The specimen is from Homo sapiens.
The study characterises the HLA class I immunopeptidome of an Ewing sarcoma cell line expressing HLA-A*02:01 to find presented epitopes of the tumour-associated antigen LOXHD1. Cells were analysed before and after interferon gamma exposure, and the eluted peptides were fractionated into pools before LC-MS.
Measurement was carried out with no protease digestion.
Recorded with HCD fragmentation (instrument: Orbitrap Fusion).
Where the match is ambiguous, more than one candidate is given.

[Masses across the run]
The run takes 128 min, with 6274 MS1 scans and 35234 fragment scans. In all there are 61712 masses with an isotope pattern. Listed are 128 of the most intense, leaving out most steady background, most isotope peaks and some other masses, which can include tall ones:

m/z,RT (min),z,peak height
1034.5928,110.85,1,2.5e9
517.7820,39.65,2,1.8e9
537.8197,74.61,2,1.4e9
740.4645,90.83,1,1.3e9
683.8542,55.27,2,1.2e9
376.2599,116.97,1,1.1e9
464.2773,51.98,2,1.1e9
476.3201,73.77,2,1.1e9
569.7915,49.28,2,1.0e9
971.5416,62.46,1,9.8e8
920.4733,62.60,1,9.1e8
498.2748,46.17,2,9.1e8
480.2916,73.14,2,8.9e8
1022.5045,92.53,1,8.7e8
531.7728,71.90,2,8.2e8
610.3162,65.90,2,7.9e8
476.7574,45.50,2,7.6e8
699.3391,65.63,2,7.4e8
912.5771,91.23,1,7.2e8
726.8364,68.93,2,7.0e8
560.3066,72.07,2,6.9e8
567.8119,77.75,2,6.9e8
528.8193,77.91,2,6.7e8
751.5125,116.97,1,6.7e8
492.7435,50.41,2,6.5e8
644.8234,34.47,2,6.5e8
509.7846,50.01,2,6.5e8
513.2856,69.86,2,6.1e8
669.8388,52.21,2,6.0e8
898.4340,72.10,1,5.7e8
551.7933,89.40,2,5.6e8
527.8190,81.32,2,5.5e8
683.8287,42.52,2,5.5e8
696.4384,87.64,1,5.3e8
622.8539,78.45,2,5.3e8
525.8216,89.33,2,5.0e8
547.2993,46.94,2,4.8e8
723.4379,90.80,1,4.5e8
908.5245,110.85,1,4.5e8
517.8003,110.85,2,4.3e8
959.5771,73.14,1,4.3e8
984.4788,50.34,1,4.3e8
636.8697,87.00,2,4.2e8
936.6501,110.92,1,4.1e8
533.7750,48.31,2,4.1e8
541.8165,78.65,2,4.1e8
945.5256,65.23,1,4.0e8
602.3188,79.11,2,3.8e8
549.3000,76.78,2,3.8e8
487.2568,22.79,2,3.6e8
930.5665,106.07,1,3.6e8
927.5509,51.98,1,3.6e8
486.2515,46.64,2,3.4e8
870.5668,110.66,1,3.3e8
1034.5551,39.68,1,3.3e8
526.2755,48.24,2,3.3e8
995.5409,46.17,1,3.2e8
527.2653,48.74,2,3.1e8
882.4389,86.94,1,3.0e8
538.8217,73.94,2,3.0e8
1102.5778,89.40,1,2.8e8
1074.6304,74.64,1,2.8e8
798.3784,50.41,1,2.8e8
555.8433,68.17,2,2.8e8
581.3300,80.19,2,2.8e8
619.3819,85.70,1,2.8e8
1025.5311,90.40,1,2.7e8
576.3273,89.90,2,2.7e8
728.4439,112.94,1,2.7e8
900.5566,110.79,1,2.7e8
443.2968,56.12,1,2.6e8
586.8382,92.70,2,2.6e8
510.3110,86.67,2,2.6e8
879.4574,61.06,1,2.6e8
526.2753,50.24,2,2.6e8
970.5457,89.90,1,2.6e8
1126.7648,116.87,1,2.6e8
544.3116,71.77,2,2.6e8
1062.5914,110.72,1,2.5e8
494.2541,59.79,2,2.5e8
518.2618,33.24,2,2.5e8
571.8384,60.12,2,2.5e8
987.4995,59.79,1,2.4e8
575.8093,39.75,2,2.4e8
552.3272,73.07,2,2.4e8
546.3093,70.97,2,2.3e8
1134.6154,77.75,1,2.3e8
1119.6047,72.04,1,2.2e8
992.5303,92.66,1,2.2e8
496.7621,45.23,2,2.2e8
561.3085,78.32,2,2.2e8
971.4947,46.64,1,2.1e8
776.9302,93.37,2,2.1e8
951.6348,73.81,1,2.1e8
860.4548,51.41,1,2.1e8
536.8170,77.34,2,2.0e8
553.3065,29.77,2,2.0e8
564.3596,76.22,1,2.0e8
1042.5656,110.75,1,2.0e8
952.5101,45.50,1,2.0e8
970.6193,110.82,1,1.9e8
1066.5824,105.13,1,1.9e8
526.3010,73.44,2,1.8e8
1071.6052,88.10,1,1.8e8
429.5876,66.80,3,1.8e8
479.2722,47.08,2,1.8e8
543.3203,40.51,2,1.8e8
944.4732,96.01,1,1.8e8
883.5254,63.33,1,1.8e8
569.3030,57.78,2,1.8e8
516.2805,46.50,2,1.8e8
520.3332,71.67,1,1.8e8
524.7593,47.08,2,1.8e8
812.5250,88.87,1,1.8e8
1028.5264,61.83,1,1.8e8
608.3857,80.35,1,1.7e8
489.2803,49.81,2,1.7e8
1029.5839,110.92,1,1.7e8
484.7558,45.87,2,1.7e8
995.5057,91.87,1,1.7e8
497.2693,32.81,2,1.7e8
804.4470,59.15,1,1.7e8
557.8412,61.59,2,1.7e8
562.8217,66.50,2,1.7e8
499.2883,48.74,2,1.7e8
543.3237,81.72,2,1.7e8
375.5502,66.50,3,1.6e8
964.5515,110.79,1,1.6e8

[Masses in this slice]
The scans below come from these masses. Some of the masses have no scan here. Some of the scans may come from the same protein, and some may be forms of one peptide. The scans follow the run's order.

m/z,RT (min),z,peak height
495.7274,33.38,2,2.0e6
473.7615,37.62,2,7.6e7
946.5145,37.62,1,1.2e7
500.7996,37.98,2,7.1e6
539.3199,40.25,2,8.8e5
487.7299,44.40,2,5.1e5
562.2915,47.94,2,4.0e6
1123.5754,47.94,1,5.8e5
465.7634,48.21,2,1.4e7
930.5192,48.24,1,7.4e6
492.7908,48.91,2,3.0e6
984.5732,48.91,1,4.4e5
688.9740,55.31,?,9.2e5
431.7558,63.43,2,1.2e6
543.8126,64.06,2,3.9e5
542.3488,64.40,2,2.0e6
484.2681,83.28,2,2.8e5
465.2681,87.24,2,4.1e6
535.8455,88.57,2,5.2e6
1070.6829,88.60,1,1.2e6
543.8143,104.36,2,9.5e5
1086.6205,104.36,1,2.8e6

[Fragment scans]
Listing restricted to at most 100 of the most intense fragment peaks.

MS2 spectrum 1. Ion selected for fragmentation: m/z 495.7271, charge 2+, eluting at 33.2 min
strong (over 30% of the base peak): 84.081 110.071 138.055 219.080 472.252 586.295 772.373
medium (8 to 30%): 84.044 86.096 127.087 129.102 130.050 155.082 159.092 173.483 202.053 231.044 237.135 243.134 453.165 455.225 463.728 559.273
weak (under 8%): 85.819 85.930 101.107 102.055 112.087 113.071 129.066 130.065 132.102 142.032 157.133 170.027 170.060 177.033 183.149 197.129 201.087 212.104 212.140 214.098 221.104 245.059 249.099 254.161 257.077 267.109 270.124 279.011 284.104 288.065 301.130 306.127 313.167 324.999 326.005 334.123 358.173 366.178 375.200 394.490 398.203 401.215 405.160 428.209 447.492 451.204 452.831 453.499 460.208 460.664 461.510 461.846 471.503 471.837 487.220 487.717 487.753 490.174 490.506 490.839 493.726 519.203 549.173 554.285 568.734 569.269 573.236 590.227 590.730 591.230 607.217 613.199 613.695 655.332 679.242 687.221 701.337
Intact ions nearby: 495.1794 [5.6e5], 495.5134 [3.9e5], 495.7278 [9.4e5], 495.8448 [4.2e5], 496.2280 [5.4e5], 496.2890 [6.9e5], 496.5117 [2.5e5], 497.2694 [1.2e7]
Leading candidate: AM[Oxidation]WNPREA (prob. 0.99)
From: Cadherin-20 (CDH20, Q9HBT6)
Assignments: 772.37 -> y6; 472.25 -> y4; 219.08 -> b2; 586.30 -> y5; 84.04 -> E-H2O immonium; 159.09 -> W immonium; 463.73 -> p-CH4SO++; 155.08 -> b2-CH4SO; 455.23 -> y4-NH3; 358.17 -> y3-NH3; 102.06 -> E immonium; 519.20 -> b4; 460.21 -> y7++; 405.16 -> b3; 428.21 -> y7-CH4SO++; 569.27 -> y5-NH3; 201.09 -> y2-H2O; 375.20 -> y3; 451.20 -> b7++; 554.29 -> int(WNPR); 112.09 -> R-NH3 immonium

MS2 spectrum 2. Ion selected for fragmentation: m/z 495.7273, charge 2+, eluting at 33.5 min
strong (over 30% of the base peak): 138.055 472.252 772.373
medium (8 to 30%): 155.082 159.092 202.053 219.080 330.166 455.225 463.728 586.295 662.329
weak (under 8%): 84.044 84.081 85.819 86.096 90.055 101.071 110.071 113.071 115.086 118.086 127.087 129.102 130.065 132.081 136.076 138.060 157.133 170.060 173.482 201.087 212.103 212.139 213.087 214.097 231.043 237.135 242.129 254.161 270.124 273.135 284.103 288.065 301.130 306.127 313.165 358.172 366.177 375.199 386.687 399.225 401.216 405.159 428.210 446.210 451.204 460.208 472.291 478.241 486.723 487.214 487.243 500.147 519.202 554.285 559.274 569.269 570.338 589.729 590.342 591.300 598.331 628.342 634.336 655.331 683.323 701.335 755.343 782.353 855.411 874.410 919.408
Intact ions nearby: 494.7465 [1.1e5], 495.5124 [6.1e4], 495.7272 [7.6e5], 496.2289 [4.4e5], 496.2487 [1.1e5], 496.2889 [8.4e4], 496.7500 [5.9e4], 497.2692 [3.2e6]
Same precursor as scan 1 and at about the same time. Recurring here: scan 1's b3, b4, b7++, y3, y4, y5, y6 and y7++.
Leading candidate: AM[Oxidation]WNPREA (prob. 0.99)
From: Cadherin-20 (CDH20, Q9HBT6)
Assignments: 772.37 -> y6; 472.25 -> y4; 586.30 -> y5; 219.08 -> b2; 463.73 -> p-CH4SO++; 159.09 -> W immonium; 155.08 -> b2-CH4SO; 455.23 -> y4-NH3; 519.20 -> b4; 405.16 -> b3; 569.27 -> y5-NH3; 460.21 -> y7++; 358.17 -> y3-NH3; 451.20 -> b7++; 254.16 -> int(PR); 428.21 -> y7-CH4SO++; 201.09 -> y2-H2O; 375.20 -> y3; 301.13 -> int(WN); 84.04 -> E-H2O immonium; 273.14 -> int(WN-CO); 487.21 -> p-NH3++; 486.72 -> p-H2O++; 212.10 -> int(NP); 554.29 -> int(WNPR); 855.41 -> y7-CH4SO; 919.41 -> y7; 90.06 -> y1

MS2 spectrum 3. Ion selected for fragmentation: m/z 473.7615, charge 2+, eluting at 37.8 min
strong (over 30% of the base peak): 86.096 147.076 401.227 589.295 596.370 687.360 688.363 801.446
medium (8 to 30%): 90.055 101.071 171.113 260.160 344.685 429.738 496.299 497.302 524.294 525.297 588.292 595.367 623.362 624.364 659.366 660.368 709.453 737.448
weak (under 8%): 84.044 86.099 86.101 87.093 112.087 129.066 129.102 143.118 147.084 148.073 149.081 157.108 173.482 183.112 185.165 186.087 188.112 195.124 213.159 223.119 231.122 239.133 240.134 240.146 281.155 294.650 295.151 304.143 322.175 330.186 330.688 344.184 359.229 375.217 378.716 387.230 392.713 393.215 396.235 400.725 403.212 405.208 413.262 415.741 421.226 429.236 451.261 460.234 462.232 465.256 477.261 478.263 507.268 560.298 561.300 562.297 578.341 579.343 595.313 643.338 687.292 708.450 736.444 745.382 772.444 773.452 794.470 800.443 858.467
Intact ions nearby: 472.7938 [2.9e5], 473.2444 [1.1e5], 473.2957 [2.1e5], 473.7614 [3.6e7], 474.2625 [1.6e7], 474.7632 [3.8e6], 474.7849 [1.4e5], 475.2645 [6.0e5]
Leading candidate: RM[Oxidation]VGQVLGA (prob. 0.99)
From: Eukaryotic translation initiation factor 2 subunit 3 (EIF2S3, P41091)
Assignments: 86.10 -> L/I immonium; 147.08 -> y2; 687.36 -> b6; 588.29 -> b5; 90.06 -> y1; 260.16 -> y3; 524.29 -> b5-CH4SO; 101.07 -> Q immonium; 623.36 -> b6-CH4SO; 659.37 -> a6; 84.04 -> Q-NH3 immonium; 800.44 -> b7; 344.18 -> b6++; 460.23 -> b4; 400.73 -> b7++; 396.24 -> b4-CH4SO; 736.44 -> b7-CH4SO; 129.07 -> y2-H2O; 403.21 -> b3; 560.30 -> a5; 112.09 -> R-NH3 immonium; 429.24 -> b8++; 294.65 -> b5++; 359.23 -> y4; 304.14 -> b2; 375.22 -> a3; 772.44 -> a7; 240.15 -> b2-CH4SO

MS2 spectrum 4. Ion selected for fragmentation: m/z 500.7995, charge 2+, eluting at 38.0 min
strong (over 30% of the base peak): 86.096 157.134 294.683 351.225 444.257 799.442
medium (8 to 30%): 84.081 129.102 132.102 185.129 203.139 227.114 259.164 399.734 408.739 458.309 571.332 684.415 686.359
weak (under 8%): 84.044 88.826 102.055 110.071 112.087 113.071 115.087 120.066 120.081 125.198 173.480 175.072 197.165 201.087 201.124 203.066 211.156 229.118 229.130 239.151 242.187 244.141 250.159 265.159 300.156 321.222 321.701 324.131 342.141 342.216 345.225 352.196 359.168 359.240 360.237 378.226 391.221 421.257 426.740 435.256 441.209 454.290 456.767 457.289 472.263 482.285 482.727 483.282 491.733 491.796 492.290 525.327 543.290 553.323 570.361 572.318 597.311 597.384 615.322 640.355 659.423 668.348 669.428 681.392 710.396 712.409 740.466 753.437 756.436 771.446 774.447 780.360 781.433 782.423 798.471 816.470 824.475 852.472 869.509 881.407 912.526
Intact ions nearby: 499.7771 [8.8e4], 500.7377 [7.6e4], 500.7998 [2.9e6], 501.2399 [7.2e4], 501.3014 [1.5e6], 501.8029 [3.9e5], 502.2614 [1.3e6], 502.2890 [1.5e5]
Leading candidate: ALDSRVRAL (prob. 0.99)
From: Poly(A) RNA polymerase, mitochondrial (MTPAP, Q9NVV4)
Assignments: 351.23 -> y6++; 86.10 -> L/I immonium; 157.13 -> a2; 799.44 -> y7-NH3; 408.74 -> y7++; 684.42 -> y6-NH3; 132.10 -> y1; 185.13 -> b2; 458.31 -> y4; 399.73 -> b7++; 203.14 -> y2; 492.29 -> p-NH3++; 781.43 -> b7-NH3; 912.53 -> y8-NH3; 435.26 -> b8++; 112.09 -> R-NH3 immonium; 491.80 -> p-H2O++; 342.22 -> y3-NH3; 300.16 -> b3; 359.24 -> y3; 597.38 -> y5-NH3; 229.12 -> int(LD); 543.29 -> b5; 852.47 -> b8-NH3; 203.07 -> int(DS); 426.74 -> b8-NH3++; 201.12 -> int(LD-CO); 456.77 -> y8-NH3++; 391.22 -> b7-NH3++; 244.14 -> int(SR); 816.47 -> y7; 175.07 -> int(DS-CO); 359.17 -> int(DSR)

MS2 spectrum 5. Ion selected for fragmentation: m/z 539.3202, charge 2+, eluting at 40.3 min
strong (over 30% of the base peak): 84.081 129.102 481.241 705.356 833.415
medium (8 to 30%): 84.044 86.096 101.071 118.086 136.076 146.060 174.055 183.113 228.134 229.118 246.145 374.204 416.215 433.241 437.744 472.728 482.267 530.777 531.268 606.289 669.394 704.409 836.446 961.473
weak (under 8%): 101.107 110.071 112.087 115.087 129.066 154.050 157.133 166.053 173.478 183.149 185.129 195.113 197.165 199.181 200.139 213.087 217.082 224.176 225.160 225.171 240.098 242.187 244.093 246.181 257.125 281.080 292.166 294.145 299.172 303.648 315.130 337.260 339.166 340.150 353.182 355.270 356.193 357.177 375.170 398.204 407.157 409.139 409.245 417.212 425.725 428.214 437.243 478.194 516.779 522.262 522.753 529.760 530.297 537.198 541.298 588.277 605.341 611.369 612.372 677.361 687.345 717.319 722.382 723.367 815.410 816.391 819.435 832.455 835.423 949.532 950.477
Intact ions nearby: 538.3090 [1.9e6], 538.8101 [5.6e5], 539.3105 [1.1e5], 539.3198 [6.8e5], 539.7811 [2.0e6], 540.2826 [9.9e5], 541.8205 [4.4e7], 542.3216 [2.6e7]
Leading candidate: KLIAQDYKV (prob. 0.99)
From: Golgi apparatus protein 1 (GLG1, Q92896)
Assignments: 84.08 -> K-NH3 immonium; 705.36 -> y6-H2O; 84.04 -> Q-NH3 immonium; 86.10 -> L/I immonium; 101.07 -> Q immonium; 669.39 -> b6; 118.09 -> y1; 136.08 -> Y immonium; 836.45 -> y7; 409.25 -> y3; 723.37 -> y6; 949.53 -> y8; 832.46 -> b7; 246.18 -> y2; 101.11 -> a1; 242.19 -> b2; 355.27 -> b3; 224.18 -> b2-H2O; 353.18 -> y6-H2O++; 225.16 -> b2-NH3; 337.26 -> b3-H2O
Likely interfering peptide: KMDPVAYRV/2 at m/z 539.79, with 375.17 -> b3; 704.41 -> y6; 819.44 -> y7; 950.48 -> y8

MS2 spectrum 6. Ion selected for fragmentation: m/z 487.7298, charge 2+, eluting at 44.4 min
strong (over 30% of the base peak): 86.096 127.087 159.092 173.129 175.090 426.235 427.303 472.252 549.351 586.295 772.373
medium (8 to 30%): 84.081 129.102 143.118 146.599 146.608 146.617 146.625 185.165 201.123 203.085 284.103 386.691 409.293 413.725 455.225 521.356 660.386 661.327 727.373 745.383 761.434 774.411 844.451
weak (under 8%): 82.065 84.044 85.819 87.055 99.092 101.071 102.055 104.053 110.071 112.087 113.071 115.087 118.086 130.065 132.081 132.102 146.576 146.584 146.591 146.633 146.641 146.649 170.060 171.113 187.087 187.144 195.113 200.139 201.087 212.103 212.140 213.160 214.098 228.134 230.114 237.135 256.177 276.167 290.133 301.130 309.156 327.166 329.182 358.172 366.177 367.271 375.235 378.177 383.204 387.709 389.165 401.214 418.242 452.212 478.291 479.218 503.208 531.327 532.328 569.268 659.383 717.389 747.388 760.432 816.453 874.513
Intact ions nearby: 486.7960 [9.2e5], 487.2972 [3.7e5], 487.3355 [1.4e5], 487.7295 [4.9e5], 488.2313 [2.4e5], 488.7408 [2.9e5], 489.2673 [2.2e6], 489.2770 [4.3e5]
Against scan 1, the neutral mass is about 15.99 Da lighter. Recurring here: that scan's y4, y5 and y6. Shifted by that mass, divided by the ion's charge: scan 1's b2 to 203.09, b3 to 389.17, b4 to 503.21, y7++ to 452.21.
Leading candidate: AMWNPREA (prob. 0.95)
From: Cadherin-20 (CDH20, Q9HBT6)
Assignments: 772.37 -> y6; 472.25 -> y4; 159.09 -> W immonium; 586.30 -> y5; 175.09 -> a2; 386.69 -> y6++; 203.09 -> b2; 455.23 -> y4-NH3; 389.17 -> b3; 503.21 -> b4; 378.18 -> y6-NH3++; 104.05 -> M immonium; 479.22 -> p-NH3++; 569.27 -> y5-NH3; 87.06 -> N immonium; 84.04 -> E-H2O immonium; 452.21 -> y7++; 112.09 -> R-NH3 immonium; 358.17 -> y3-NH3; 102.06 -> E immonium; 383.20 -> int(PRE); 201.09 -> y2-H2O

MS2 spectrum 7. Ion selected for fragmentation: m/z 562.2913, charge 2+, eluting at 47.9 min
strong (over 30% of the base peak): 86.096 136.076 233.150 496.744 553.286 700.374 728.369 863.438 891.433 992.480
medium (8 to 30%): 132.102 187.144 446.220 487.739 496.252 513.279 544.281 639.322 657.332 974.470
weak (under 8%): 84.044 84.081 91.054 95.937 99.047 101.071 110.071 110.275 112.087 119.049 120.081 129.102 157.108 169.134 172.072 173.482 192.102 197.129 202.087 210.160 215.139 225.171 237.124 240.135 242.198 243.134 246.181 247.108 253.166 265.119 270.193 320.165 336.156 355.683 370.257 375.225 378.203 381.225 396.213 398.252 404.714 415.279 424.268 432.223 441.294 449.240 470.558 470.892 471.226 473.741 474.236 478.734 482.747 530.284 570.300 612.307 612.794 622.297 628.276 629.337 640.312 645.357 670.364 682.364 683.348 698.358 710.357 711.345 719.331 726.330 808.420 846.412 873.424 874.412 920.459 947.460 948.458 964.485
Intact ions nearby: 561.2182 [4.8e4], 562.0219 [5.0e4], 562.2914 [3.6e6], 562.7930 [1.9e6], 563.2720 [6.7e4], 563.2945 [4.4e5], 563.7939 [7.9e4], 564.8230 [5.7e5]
Leading candidate: RLQDGSAYTI (prob. 0.99)
From: Leukocyte receptor cluster member 8 (LENG8, Q96PV6)
Assignments: 891.43 -> b8; 136.08 -> Y immonium; 728.37 -> b7; 553.29 -> p-H2O++; 496.74 -> b9++; 233.15 -> y2; 700.37 -> a7; 863.44 -> a8; 992.48 -> b9; 86.10 -> L/I immonium; 132.10 -> y1; 513.28 -> b4; 657.33 -> b6; 487.74 -> b9-H2O++; 974.47 -> b9-H2O; 639.32 -> b6-H2O; 446.22 -> b8++; 496.25 -> b4-NH3; 265.12 -> int(YT); 964.49 -> a9; 215.14 -> y2-H2O; 629.34 -> a6; 398.25 -> b3; 396.21 -> y3; 378.20 -> y3-H2O; 237.12 -> int(YT-CO); 570.30 -> b5; 253.17 -> b2-NH3; 640.31 -> b6-NH3; 711.35 -> b7-NH3; 270.19 -> b2; 710.36 -> b7-H2O; 320.17 -> b6-H2O++; 381.23 -> b3-NH3; 112.09 -> R-NH3 immonium; 101.07 -> Q immonium; 84.04 -> Q-NH3 immonium; 449.24 -> y4-H2O; 247.11 -> int(YT-H2O); 355.68 -> b7-H2O++; 336.16 -> int(AYT); 370.26 -> a3; 242.20 -> a2; 873.42 -> b8-H2O; 726.33 -> y7; 874.41 -> b8-NH3

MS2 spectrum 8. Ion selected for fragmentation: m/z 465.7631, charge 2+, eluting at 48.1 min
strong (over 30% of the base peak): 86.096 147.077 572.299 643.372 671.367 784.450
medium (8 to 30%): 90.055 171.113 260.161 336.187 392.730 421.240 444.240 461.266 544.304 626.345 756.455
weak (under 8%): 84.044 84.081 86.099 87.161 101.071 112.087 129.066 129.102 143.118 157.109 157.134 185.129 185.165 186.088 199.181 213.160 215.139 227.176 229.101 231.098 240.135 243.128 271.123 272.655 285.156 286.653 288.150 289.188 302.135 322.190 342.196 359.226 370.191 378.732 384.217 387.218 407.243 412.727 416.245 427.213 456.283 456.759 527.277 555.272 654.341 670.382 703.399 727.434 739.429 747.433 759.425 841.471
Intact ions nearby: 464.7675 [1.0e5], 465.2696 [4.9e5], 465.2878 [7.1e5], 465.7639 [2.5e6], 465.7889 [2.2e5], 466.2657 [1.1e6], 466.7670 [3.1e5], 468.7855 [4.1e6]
Compared with scan 3, this peptide measures about 16.00 Da lighter. The peaks in common include scan 3's y1, y2, y3 and y4. Shifted by that mass, divided by the ion's charge: that scan's b2 to 288.15, b3 to 387.22, b4 to 444.24, b5 to 572.30, b5++ to 286.65.
Leading candidate: RMVGQVLGA (prob. 0.99)
From: Eukaryotic translation initiation factor 2 subunit 3 (EIF2S3, P41091)
Assignments: 671.37 -> b6; 86.10 -> L/I immonium; 572.30 -> b5; 643.37 -> y7; 147.08 -> y2; 784.45 -> b7; 544.30 -> y6; 392.73 -> b7++; 90.06 -> y1; 260.16 -> y3; 756.46 -> a7; 421.24 -> b8++; 444.24 -> b4; 336.19 -> b6++; 171.11 -> int(LG); 626.35 -> y7-NH3; 101.07 -> Q immonium; 84.04 -> Q-NH3 immonium; 387.22 -> b3; 841.47 -> b8; 555.27 -> b5-NH3; 271.12 -> b2-NH3; 359.23 -> y4; 143.12 -> int(LG-CO); 129.07 -> y2-H2O; 286.65 -> b5++; 412.73 -> b8-NH3++; 288.15 -> b2; 186.09 -> int(GQ); 456.76 -> p-H2O++; 185.17 -> int(VL-CO); 213.16 -> int(VL); 654.34 -> b6-NH3; 112.09 -> R-NH3 immonium; 427.21 -> b4-NH3; 285.16 -> int(VGQ); 384.22 -> b7-NH3++; 370.19 -> b3-NH3; 416.25 -> a4

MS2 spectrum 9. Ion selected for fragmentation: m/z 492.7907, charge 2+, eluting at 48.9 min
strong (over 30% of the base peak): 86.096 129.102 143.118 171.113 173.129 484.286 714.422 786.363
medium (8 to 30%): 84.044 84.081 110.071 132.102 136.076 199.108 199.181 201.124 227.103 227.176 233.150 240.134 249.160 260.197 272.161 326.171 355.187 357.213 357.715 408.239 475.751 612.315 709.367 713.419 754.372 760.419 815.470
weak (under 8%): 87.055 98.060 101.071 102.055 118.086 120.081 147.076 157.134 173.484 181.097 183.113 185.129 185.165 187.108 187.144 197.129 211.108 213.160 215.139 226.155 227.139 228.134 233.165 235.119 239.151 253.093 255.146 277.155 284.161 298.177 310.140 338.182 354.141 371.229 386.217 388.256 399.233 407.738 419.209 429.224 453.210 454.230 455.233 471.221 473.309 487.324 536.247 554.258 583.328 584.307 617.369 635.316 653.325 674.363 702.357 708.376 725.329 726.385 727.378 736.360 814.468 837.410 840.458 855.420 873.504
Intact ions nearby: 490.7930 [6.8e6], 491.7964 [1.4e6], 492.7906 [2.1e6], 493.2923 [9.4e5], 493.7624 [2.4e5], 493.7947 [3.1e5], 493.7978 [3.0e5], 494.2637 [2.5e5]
Leading candidate: GLTPEVQKI (prob. 0.99)
From: Bifunctional 3'-5' exonuclease/ATP-dependent helicase WRN (WRN, Q14191)
Assignments: 86.10 -> L/I immonium; 143.12 -> a2; 171.11 -> b2; 272.16 -> b3; 713.42 -> y6; 132.10 -> y1; 84.08 -> K-NH3 immonium; 84.04 -> E-H2O immonium; 260.20 -> y2; 357.21 -> y6++; 326.17 -> int(PEV); 407.74 -> y7++; 101.07 -> Q immonium; 454.23 -> int(PEVQ); 102.06 -> E immonium; 487.32 -> y4; 814.47 -> y7; 388.26 -> y3; 371.23 -> y3-NH3

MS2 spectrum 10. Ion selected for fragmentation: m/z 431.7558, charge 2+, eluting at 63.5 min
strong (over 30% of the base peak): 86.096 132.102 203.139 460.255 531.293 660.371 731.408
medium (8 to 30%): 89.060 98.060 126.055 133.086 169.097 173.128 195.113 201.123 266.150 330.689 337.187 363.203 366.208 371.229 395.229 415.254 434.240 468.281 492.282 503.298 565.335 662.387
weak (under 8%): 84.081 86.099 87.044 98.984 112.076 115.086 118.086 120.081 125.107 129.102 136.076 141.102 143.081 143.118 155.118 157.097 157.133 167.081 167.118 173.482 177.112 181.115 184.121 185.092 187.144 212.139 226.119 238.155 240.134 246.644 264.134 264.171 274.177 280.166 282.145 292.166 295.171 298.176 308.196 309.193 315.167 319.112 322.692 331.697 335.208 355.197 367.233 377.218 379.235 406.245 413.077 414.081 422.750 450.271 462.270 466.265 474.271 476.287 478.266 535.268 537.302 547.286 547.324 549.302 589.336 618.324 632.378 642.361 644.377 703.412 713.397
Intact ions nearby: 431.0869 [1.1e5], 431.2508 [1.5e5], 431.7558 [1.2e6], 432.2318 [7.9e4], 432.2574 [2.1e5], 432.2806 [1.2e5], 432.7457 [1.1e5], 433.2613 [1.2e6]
Leading candidate: TVPPPPAAL (prob. 0.55); or LSPPPPAAL (prob. 0.35); or VTPPPPAAL (prob. 0.10)
Different peptides fit this precursor.
From: Adenylate cyclase type 9 (ADCY9, O60503), if the peptide is right
Assignments, taking the likeliest candidate: 86.10 -> L/I immonium; 132.10 -> y1; 531.29 -> int(PPPPAA); 731.41 -> b8; 460.26 -> int(PPPPA); 203.14 -> y2; 660.37 -> b7; 662.39 -> y7; 468.28 -> y5; 201.12 -> b2; 195.11 -> int(PP); 395.23 -> b4; 266.15 -> int(PPA); 173.13 -> a2; 363.20 -> int(PPPA); 492.28 -> b5; 337.19 -> int(PPAA); 565.34 -> y6; 371.23 -> y4; 434.24 -> int(PPPAA); 169.10 -> int(PA); 167.12 -> int(PP-CO); 713.40 -> b8-H2O; 240.13 -> int(PAA); 280.17 -> b3-H2O; 141.10 -> int(PA-CO); 474.27 -> b5-H2O; 377.22 -> b4-H2O; 642.36 -> b7-H2O; 143.08 -> int(AA); 292.17 -> int(PPP); 298.18 -> b3; 367.23 -> a4; 422.75 -> p-H2O++; 115.09 -> int(AA-CO); 632.38 -> a7; 703.41 -> a8; 274.18 -> y3; 589.34 -> b6

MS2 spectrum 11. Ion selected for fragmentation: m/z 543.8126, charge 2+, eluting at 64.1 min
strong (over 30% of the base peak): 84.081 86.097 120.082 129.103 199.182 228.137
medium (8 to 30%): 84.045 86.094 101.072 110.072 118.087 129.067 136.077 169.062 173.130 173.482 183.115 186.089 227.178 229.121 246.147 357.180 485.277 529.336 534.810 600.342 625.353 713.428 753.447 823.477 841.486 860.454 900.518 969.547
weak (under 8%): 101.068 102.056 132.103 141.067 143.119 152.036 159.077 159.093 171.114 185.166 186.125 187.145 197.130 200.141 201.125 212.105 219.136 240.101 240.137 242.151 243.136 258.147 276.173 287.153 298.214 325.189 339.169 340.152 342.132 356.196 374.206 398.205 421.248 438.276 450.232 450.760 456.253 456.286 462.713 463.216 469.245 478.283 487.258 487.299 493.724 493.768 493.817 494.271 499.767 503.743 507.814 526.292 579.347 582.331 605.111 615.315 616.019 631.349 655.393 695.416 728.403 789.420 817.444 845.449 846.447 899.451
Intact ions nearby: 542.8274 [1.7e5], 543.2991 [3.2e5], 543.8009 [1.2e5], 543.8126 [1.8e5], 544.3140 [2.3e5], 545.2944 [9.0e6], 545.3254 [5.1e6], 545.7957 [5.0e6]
Leading candidate: ILAGTSGLQQV (prob. 0.99)
From: Mediator of RNA polymerase II transcription subunit 8 (MED8, Q96G25)
Assignments: 86.10 -> L/I immonium; 228.14 -> y2-H2O; 199.18 -> a2; 84.05 -> Q-NH3 immonium; 101.07 -> Q immonium; 841.49 -> b9; 227.18 -> b2; 118.09 -> y1; 246.15 -> y2; 229.12 -> y2-NH3; 534.81 -> p-H2O++; 969.55 -> b10; 713.43 -> b8; 823.48 -> b9-H2O; 600.34 -> b7; 860.45 -> y9; 357.18 -> y3-NH3; 695.42 -> b8-H2O; 582.33 -> b7-H2O; 456.29 -> b5; 631.35 -> y6; 789.42 -> y8; 356.20 -> y3-H2O; 258.15 -> int(SGL); 374.21 -> y3; 438.28 -> b5-H2O; 242.15 -> int(LAG); 298.21 -> b3; 240.14 -> int(SGL-H2O)

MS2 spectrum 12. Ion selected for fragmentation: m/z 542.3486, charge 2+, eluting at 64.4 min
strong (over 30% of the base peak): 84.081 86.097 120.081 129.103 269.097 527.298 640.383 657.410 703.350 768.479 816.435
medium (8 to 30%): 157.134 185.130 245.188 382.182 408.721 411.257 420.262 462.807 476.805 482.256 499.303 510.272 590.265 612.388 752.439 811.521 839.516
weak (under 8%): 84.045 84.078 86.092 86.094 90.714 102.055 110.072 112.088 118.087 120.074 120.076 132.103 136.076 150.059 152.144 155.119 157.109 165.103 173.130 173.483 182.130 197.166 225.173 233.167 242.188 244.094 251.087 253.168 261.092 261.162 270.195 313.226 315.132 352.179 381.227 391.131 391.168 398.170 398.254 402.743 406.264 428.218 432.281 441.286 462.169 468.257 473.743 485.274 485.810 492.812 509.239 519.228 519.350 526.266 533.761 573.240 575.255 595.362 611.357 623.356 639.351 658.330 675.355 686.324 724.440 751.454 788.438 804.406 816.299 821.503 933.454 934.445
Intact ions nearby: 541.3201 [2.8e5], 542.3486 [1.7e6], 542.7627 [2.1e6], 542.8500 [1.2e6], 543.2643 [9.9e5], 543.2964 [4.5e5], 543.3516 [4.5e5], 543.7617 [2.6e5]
Leading candidate: RLQELKALL (prob. 0.99)
From: Mitochondrial potassium channel (CCDC51, Q96ER9)
Assignments: 86.10 -> L/I immonium; 84.08 -> K-NH3 immonium; 640.38 -> b5; 527.30 -> b4; 768.48 -> b6; 411.26 -> b7-H2O++; 420.26 -> b7++; 476.81 -> b8++; 839.52 -> b7; 499.30 -> a4; 612.39 -> a5; 510.27 -> b4-NH3; 811.52 -> a7; 245.19 -> y2; 398.25 -> b3; 751.45 -> b6-NH3; 84.05 -> E-H2O immonium; 313.23 -> int(LKA); 102.06 -> E immonium; 132.10 -> y1; 381.23 -> b3-NH3; 253.17 -> b2-NH3; 821.50 -> b7-H2O; 270.20 -> b2; 623.36 -> b5-NH3; 112.09 -> R-NH3 immonium

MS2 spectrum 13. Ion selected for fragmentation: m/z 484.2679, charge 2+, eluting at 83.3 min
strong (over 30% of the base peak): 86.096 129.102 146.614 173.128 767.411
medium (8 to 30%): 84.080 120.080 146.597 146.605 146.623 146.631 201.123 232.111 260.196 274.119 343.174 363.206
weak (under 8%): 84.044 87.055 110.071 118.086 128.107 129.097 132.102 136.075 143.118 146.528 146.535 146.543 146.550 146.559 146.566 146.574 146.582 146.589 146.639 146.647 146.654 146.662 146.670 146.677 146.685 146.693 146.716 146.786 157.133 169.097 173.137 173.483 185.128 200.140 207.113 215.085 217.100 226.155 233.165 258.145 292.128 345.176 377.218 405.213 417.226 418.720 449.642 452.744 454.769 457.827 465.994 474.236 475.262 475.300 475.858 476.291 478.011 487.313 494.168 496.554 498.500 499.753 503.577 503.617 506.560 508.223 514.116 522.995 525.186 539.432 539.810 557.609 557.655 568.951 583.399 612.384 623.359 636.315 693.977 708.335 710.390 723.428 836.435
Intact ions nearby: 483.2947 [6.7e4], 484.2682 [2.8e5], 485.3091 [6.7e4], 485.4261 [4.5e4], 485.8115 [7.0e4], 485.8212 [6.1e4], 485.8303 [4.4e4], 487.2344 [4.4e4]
Leading candidate: SLGSFICKL (prob. 0.99)
From: Mediator of RNA polymerase II transcription subunit 8 (MED8, Q96G25)
Assignments: 173.13 -> a2; 767.41 -> y7; 86.10 -> L/I immonium; 201.12 -> b2; 120.08 -> F immonium; 84.08 -> K-NH3 immonium; 274.12 -> int(GSF-H2O); 232.11 -> int(CK); 363.21 -> y3; 260.20 -> y2; 475.26 -> p-H2O++; 476.29 -> y4; 258.15 -> b3; 132.10 -> y1; 623.36 -> y5; 710.39 -> y6; 405.21 -> int(LGSF); 292.13 -> int(GSF); 836.44 -> b8; 217.10 -> int(IC); 418.72 -> b8++; 708.34 -> b7; 345.18 -> b4; 474.24 -> b5-H2O

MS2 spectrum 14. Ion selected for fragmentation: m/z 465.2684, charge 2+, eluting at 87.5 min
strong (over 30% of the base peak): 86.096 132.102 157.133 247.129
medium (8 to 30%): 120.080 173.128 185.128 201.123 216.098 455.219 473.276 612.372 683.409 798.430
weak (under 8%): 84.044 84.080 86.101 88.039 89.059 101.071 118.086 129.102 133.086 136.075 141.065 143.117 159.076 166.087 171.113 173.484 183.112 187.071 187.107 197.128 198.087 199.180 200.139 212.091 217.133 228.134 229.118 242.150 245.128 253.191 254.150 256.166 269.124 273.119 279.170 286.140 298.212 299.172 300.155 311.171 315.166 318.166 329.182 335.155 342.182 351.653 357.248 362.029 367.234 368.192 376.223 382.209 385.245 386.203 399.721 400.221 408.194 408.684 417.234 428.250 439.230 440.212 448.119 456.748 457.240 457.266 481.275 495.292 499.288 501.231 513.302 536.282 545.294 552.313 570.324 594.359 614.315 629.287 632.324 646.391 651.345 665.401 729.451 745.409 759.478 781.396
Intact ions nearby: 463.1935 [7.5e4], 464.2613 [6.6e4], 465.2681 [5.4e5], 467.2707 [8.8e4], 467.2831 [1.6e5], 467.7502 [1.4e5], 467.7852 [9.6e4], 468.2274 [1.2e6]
Leading candidate: ALLSQVADL (prob. 0.99)
From: Mediator of RNA polymerase II transcription subunit 8 (MED8, Q96G25)
Assignments: 86.10 -> L/I immonium; 132.10 -> y1; 247.13 -> y2; 157.13 -> a2; 798.43 -> b8; 185.13 -> b2; 612.37 -> b6; 201.12 -> int(LS); 173.13 -> int(LS-CO); 216.10 -> int(SQ); 683.41 -> b7; 101.07 -> Q immonium; 513.30 -> b5; 298.21 -> b3; 187.07 -> int(AD); 171.11 -> int(VA); 183.11 -> int(LS-H2O); 229.12 -> y2-H2O; 311.17 -> int(LSQ-H2O); 318.17 -> y3; 143.12 -> int(VA-CO); 417.23 -> y4; 329.18 -> int(LSQ); 84.04 -> Q-NH3 immonium; 745.41 -> y7; 200.14 -> int(QV-CO); 88.04 -> D immonium; 428.25 -> int(LSQV); 385.25 -> b4; 632.32 -> y6; 228.13 -> int(QV); 315.17 -> int(SQV); 386.20 -> int(SQVA); 286.14 -> int(VAD); 594.36 -> b6-H2O; 495.29 -> b5-H2O; 198.09 -> int(SQ-H2O); 665.40 -> b7-H2O; 159.08 -> int(AD-CO); 367.23 -> b4-H2O; 545.29 -> y5; 300.16 -> y3-H2O; 614.32 -> y6-H2O; 357.25 -> a4; 299.17 -> int(QVA)
Likely interfering peptide: ALGNTPPFL/2 at m/z 465.26, with 242.15 -> b3; 279.17 -> y2; 376.22 -> y3; 457.24 -> b5; 473.28 -> y4; 651.35 -> b7

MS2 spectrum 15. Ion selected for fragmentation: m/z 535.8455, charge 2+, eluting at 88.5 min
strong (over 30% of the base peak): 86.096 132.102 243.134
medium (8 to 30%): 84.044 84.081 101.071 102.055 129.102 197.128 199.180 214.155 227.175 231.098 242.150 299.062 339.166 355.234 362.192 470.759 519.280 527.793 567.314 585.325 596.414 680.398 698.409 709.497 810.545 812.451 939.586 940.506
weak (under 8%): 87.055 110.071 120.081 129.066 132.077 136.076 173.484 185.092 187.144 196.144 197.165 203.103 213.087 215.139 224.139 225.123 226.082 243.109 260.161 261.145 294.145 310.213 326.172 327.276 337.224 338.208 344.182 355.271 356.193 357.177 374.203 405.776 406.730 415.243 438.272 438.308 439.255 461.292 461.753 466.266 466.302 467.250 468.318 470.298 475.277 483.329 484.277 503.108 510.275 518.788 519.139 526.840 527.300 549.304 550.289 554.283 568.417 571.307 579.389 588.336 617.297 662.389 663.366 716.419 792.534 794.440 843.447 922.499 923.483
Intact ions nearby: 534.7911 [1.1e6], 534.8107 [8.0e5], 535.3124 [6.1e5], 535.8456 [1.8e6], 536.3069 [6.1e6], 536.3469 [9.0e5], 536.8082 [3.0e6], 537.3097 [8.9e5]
Leading candidate: KILQIITEL (prob. 0.99)
From: ATP-dependent RNA helicase DHX29 (DHX29, Q7Z478)
Assignments: 86.10 -> L/I immonium; 243.13 -> y2-H2O; 132.10 -> y1; 709.50 -> b6; 939.59 -> b8; 596.41 -> b5; 84.04 -> E-H2O immonium; 84.08 -> K-NH3 immonium; 698.41 -> y6-H2O; 355.23 -> int(ILQ); 810.55 -> b7; 362.19 -> y3; 101.07 -> Q immonium; 102.06 -> E immonium; 461.29 -> b8-H2O++; 483.33 -> b4; 261.15 -> y2; 344.18 -> y3-H2O; 475.28 -> y4; 470.30 -> b8++; 792.53 -> b7-H2O; 355.27 -> b3; 526.84 -> p-H2O++; 466.30 -> b4-NH3; 468.32 -> int(ILQI); 568.42 -> a5; 405.78 -> b7++; 716.42 -> y6; 579.39 -> b5-NH3; 327.28 -> a3

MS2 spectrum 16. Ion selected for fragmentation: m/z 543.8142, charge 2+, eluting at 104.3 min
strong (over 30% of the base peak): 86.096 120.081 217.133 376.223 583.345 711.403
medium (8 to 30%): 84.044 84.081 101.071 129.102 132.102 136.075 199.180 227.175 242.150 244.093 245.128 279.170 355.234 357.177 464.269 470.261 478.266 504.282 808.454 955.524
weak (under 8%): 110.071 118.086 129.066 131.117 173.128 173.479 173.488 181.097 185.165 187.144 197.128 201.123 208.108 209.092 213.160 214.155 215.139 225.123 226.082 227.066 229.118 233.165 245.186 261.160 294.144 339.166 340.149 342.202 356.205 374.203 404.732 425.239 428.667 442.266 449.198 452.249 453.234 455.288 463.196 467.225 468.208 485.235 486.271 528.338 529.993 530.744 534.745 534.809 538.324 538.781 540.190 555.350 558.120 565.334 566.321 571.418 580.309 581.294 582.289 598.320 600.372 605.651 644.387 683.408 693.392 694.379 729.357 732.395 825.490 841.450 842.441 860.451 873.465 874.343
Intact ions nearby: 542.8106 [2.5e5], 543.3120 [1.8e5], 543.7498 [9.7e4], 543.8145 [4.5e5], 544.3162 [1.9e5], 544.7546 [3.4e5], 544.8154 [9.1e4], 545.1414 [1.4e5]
Leading candidate: ILQDLQPFL (prob. 0.99)
From: Bifunctional 3'-5' exonuclease/ATP-dependent helicase WRN (WRN, Q14191)
Assignments: 376.22 -> y3; 711.40 -> b6; 86.10 -> L/I immonium; 217.13 -> int(PF-CO); 120.08 -> F immonium; 583.35 -> b5; 470.26 -> b4; 357.18 -> int(LQD); 132.10 -> y1; 245.13 -> int(PF); 504.28 -> y4; 199.18 -> a2; 101.07 -> Q immonium; 279.17 -> y2; 84.04 -> Q-NH3 immonium; 955.52 -> b8; 242.15 -> int(LQ); 227.18 -> b2; 244.09 -> int(QD); 355.23 -> b3; 808.45 -> b7; 485.24 -> int(QDLQ); 694.38 -> b6-NH3; 555.35 -> a5; 486.27 -> y4-H2O; 201.12 -> int(DL-CO); 229.12 -> int(DL); 860.45 -> y7; 442.27 -> a4; 693.39 -> b6-H2O; 261.16 -> y2-H2O; 683.41 -> a6; 453.23 -> b4-NH3; 565.33 -> b5-H2O; 452.25 -> b4-H2O; 214.16 -> int(LQ-CO); 842.44 -> y7-H2O; 534.81 -> p-H2O++; 566.32 -> b5-NH3; 732.40 -> y6

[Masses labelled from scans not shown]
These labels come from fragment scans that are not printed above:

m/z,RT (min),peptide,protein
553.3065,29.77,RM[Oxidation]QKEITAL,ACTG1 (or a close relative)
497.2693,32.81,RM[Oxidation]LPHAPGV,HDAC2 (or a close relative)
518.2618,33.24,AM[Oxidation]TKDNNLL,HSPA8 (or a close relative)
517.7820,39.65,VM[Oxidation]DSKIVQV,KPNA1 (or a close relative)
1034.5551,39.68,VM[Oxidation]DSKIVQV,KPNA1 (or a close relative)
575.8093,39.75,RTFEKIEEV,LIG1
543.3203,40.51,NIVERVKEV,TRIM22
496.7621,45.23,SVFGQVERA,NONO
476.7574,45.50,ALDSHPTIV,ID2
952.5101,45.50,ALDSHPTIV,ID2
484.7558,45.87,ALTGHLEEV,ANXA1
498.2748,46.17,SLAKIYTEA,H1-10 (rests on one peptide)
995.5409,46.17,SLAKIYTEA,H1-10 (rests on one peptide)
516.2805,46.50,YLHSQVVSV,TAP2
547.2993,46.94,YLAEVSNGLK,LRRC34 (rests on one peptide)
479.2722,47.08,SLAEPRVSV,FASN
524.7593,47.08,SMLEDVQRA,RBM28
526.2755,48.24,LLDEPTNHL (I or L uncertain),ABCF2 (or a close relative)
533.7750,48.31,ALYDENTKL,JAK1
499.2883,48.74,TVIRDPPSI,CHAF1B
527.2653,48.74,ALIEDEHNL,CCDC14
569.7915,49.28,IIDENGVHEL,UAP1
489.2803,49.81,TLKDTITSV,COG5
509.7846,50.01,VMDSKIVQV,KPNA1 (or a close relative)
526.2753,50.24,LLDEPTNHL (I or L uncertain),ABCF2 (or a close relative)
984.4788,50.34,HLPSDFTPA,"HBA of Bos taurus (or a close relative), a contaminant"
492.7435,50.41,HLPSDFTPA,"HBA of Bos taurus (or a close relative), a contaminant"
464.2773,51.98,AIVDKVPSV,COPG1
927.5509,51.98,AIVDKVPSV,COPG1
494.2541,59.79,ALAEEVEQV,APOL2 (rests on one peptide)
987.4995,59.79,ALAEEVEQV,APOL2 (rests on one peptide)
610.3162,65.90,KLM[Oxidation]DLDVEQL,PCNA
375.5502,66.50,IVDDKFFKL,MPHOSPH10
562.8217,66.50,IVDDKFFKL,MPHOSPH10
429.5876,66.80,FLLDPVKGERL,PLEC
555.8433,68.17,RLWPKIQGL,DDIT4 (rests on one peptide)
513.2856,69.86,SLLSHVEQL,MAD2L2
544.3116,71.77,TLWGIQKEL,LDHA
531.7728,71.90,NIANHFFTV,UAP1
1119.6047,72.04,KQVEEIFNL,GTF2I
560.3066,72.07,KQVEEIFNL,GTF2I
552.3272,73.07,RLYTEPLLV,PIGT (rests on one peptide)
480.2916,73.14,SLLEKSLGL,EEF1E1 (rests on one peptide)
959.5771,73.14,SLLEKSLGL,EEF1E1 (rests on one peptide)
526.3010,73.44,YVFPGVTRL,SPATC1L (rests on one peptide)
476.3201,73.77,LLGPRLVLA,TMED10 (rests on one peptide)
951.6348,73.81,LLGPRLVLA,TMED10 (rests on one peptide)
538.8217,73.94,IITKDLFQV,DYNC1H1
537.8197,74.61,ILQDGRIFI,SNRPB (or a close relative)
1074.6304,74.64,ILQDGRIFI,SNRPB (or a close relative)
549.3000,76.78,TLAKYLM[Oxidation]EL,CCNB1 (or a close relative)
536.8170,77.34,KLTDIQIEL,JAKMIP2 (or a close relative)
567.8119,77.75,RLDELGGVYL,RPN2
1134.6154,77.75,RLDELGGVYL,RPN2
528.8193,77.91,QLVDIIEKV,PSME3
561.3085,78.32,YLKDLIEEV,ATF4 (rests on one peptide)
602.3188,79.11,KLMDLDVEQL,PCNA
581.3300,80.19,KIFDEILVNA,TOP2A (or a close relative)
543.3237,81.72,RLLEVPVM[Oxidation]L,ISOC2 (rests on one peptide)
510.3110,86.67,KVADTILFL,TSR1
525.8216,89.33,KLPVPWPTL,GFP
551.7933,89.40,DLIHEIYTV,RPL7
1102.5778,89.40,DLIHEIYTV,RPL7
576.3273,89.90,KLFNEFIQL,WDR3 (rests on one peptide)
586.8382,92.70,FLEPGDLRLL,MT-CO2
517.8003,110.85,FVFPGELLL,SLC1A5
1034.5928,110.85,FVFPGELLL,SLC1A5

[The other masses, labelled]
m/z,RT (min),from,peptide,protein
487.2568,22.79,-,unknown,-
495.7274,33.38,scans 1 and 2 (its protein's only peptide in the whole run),AM[Oxidation]WNPREA,CDH20 (rests on one peptide)
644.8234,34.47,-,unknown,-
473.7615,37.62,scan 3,RM[Oxidation]VGQVLGA,EIF2S3
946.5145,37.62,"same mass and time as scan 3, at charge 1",RM[Oxidation]VGQVLGA,EIF2S3
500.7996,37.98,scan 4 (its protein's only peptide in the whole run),ALDSRVRAL,MTPAP (rests on one peptide)
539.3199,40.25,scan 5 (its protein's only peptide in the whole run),KLIAQDYKV,GLG1 (rests on one peptide)
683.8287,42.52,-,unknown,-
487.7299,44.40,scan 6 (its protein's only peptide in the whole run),AMWNPREA,CDH20 (rests on one peptide)
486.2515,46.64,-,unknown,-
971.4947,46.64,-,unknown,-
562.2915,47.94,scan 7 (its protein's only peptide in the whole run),RLQDGSAYTI,LENG8 (rests on one peptide)
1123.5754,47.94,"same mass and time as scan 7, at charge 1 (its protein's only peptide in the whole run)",RLQDGSAYTI,LENG8 (rests on one peptide)
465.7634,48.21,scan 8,RMVGQVLGA,EIF2S3
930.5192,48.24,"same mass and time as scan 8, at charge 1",RMVGQVLGA,EIF2S3
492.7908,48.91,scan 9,GLTPEVQKI,WRN
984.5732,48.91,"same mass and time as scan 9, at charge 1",GLTPEVQKI,WRN
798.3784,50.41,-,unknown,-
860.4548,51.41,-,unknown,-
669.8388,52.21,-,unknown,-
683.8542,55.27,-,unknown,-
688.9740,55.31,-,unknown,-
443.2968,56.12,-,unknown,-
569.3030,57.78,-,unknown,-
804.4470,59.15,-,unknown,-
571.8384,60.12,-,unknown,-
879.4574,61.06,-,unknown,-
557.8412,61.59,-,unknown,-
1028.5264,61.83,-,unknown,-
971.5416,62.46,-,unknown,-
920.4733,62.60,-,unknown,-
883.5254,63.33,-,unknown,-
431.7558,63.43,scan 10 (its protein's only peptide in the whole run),TVPPPPAAL (uncertain),"ADCY9, if the peptide is right (rests on one peptide)"
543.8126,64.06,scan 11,ILAGTSGLQQV,MED8
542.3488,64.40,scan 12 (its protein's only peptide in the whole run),RLQELKALL,CCDC51 (rests on one peptide)
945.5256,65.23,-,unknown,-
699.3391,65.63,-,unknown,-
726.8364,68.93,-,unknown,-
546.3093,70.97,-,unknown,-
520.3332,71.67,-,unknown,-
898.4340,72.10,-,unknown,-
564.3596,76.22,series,"probably an ethoxylated polymer, in a series with steps of C2H4O",-
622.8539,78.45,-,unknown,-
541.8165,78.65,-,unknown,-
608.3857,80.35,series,"probably an ethoxylated polymer, in a series with steps of C2H4O",-
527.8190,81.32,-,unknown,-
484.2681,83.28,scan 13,SLGSFICKL,MED8
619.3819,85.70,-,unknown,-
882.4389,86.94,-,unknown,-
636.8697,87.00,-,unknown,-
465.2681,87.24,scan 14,ALLSQVADL,MED8
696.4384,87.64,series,"probably an ethoxylated polymer, in a series with steps of C2H4O",-
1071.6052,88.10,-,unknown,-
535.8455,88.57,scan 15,KILQIITEL,DHX29
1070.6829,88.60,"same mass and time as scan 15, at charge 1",KILQIITEL,DHX29
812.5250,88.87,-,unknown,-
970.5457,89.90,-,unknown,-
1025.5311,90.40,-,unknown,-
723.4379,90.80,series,"probably an ethoxylated polymer, in a series with steps of C2H4O",-
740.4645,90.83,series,"probably an ethoxylated polymer, in a series with steps of C2H4O",-
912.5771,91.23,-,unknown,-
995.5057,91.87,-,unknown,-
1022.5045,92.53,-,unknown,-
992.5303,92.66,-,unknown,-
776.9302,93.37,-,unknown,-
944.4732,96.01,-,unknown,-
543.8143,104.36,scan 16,ILQDLQPFL,WRN
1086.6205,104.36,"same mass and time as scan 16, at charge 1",ILQDLQPFL,WRN
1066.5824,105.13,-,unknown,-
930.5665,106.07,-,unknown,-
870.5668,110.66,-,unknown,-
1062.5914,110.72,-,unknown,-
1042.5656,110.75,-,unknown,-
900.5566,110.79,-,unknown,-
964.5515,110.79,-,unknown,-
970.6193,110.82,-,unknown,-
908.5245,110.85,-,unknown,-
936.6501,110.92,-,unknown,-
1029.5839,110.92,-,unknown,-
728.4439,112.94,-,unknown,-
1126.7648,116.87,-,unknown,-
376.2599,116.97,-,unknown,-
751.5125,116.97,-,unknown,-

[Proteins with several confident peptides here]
- Scans 9 and 16: 2 peptides of Bifunctional 3'-5' exonuclease/ATP-dependent helicase WRN (WRN, Q14191). These scans cover residues 746-754 and 1307-1315 of its 1432 residues.
- Scans 11, 13 and 14: 3 peptides of Mediator of RNA polymerase II transcription subunit 8 (MED8, Q96G25). These scans cover residues 14-22, 25-33 and 213-223 of its 268 residues.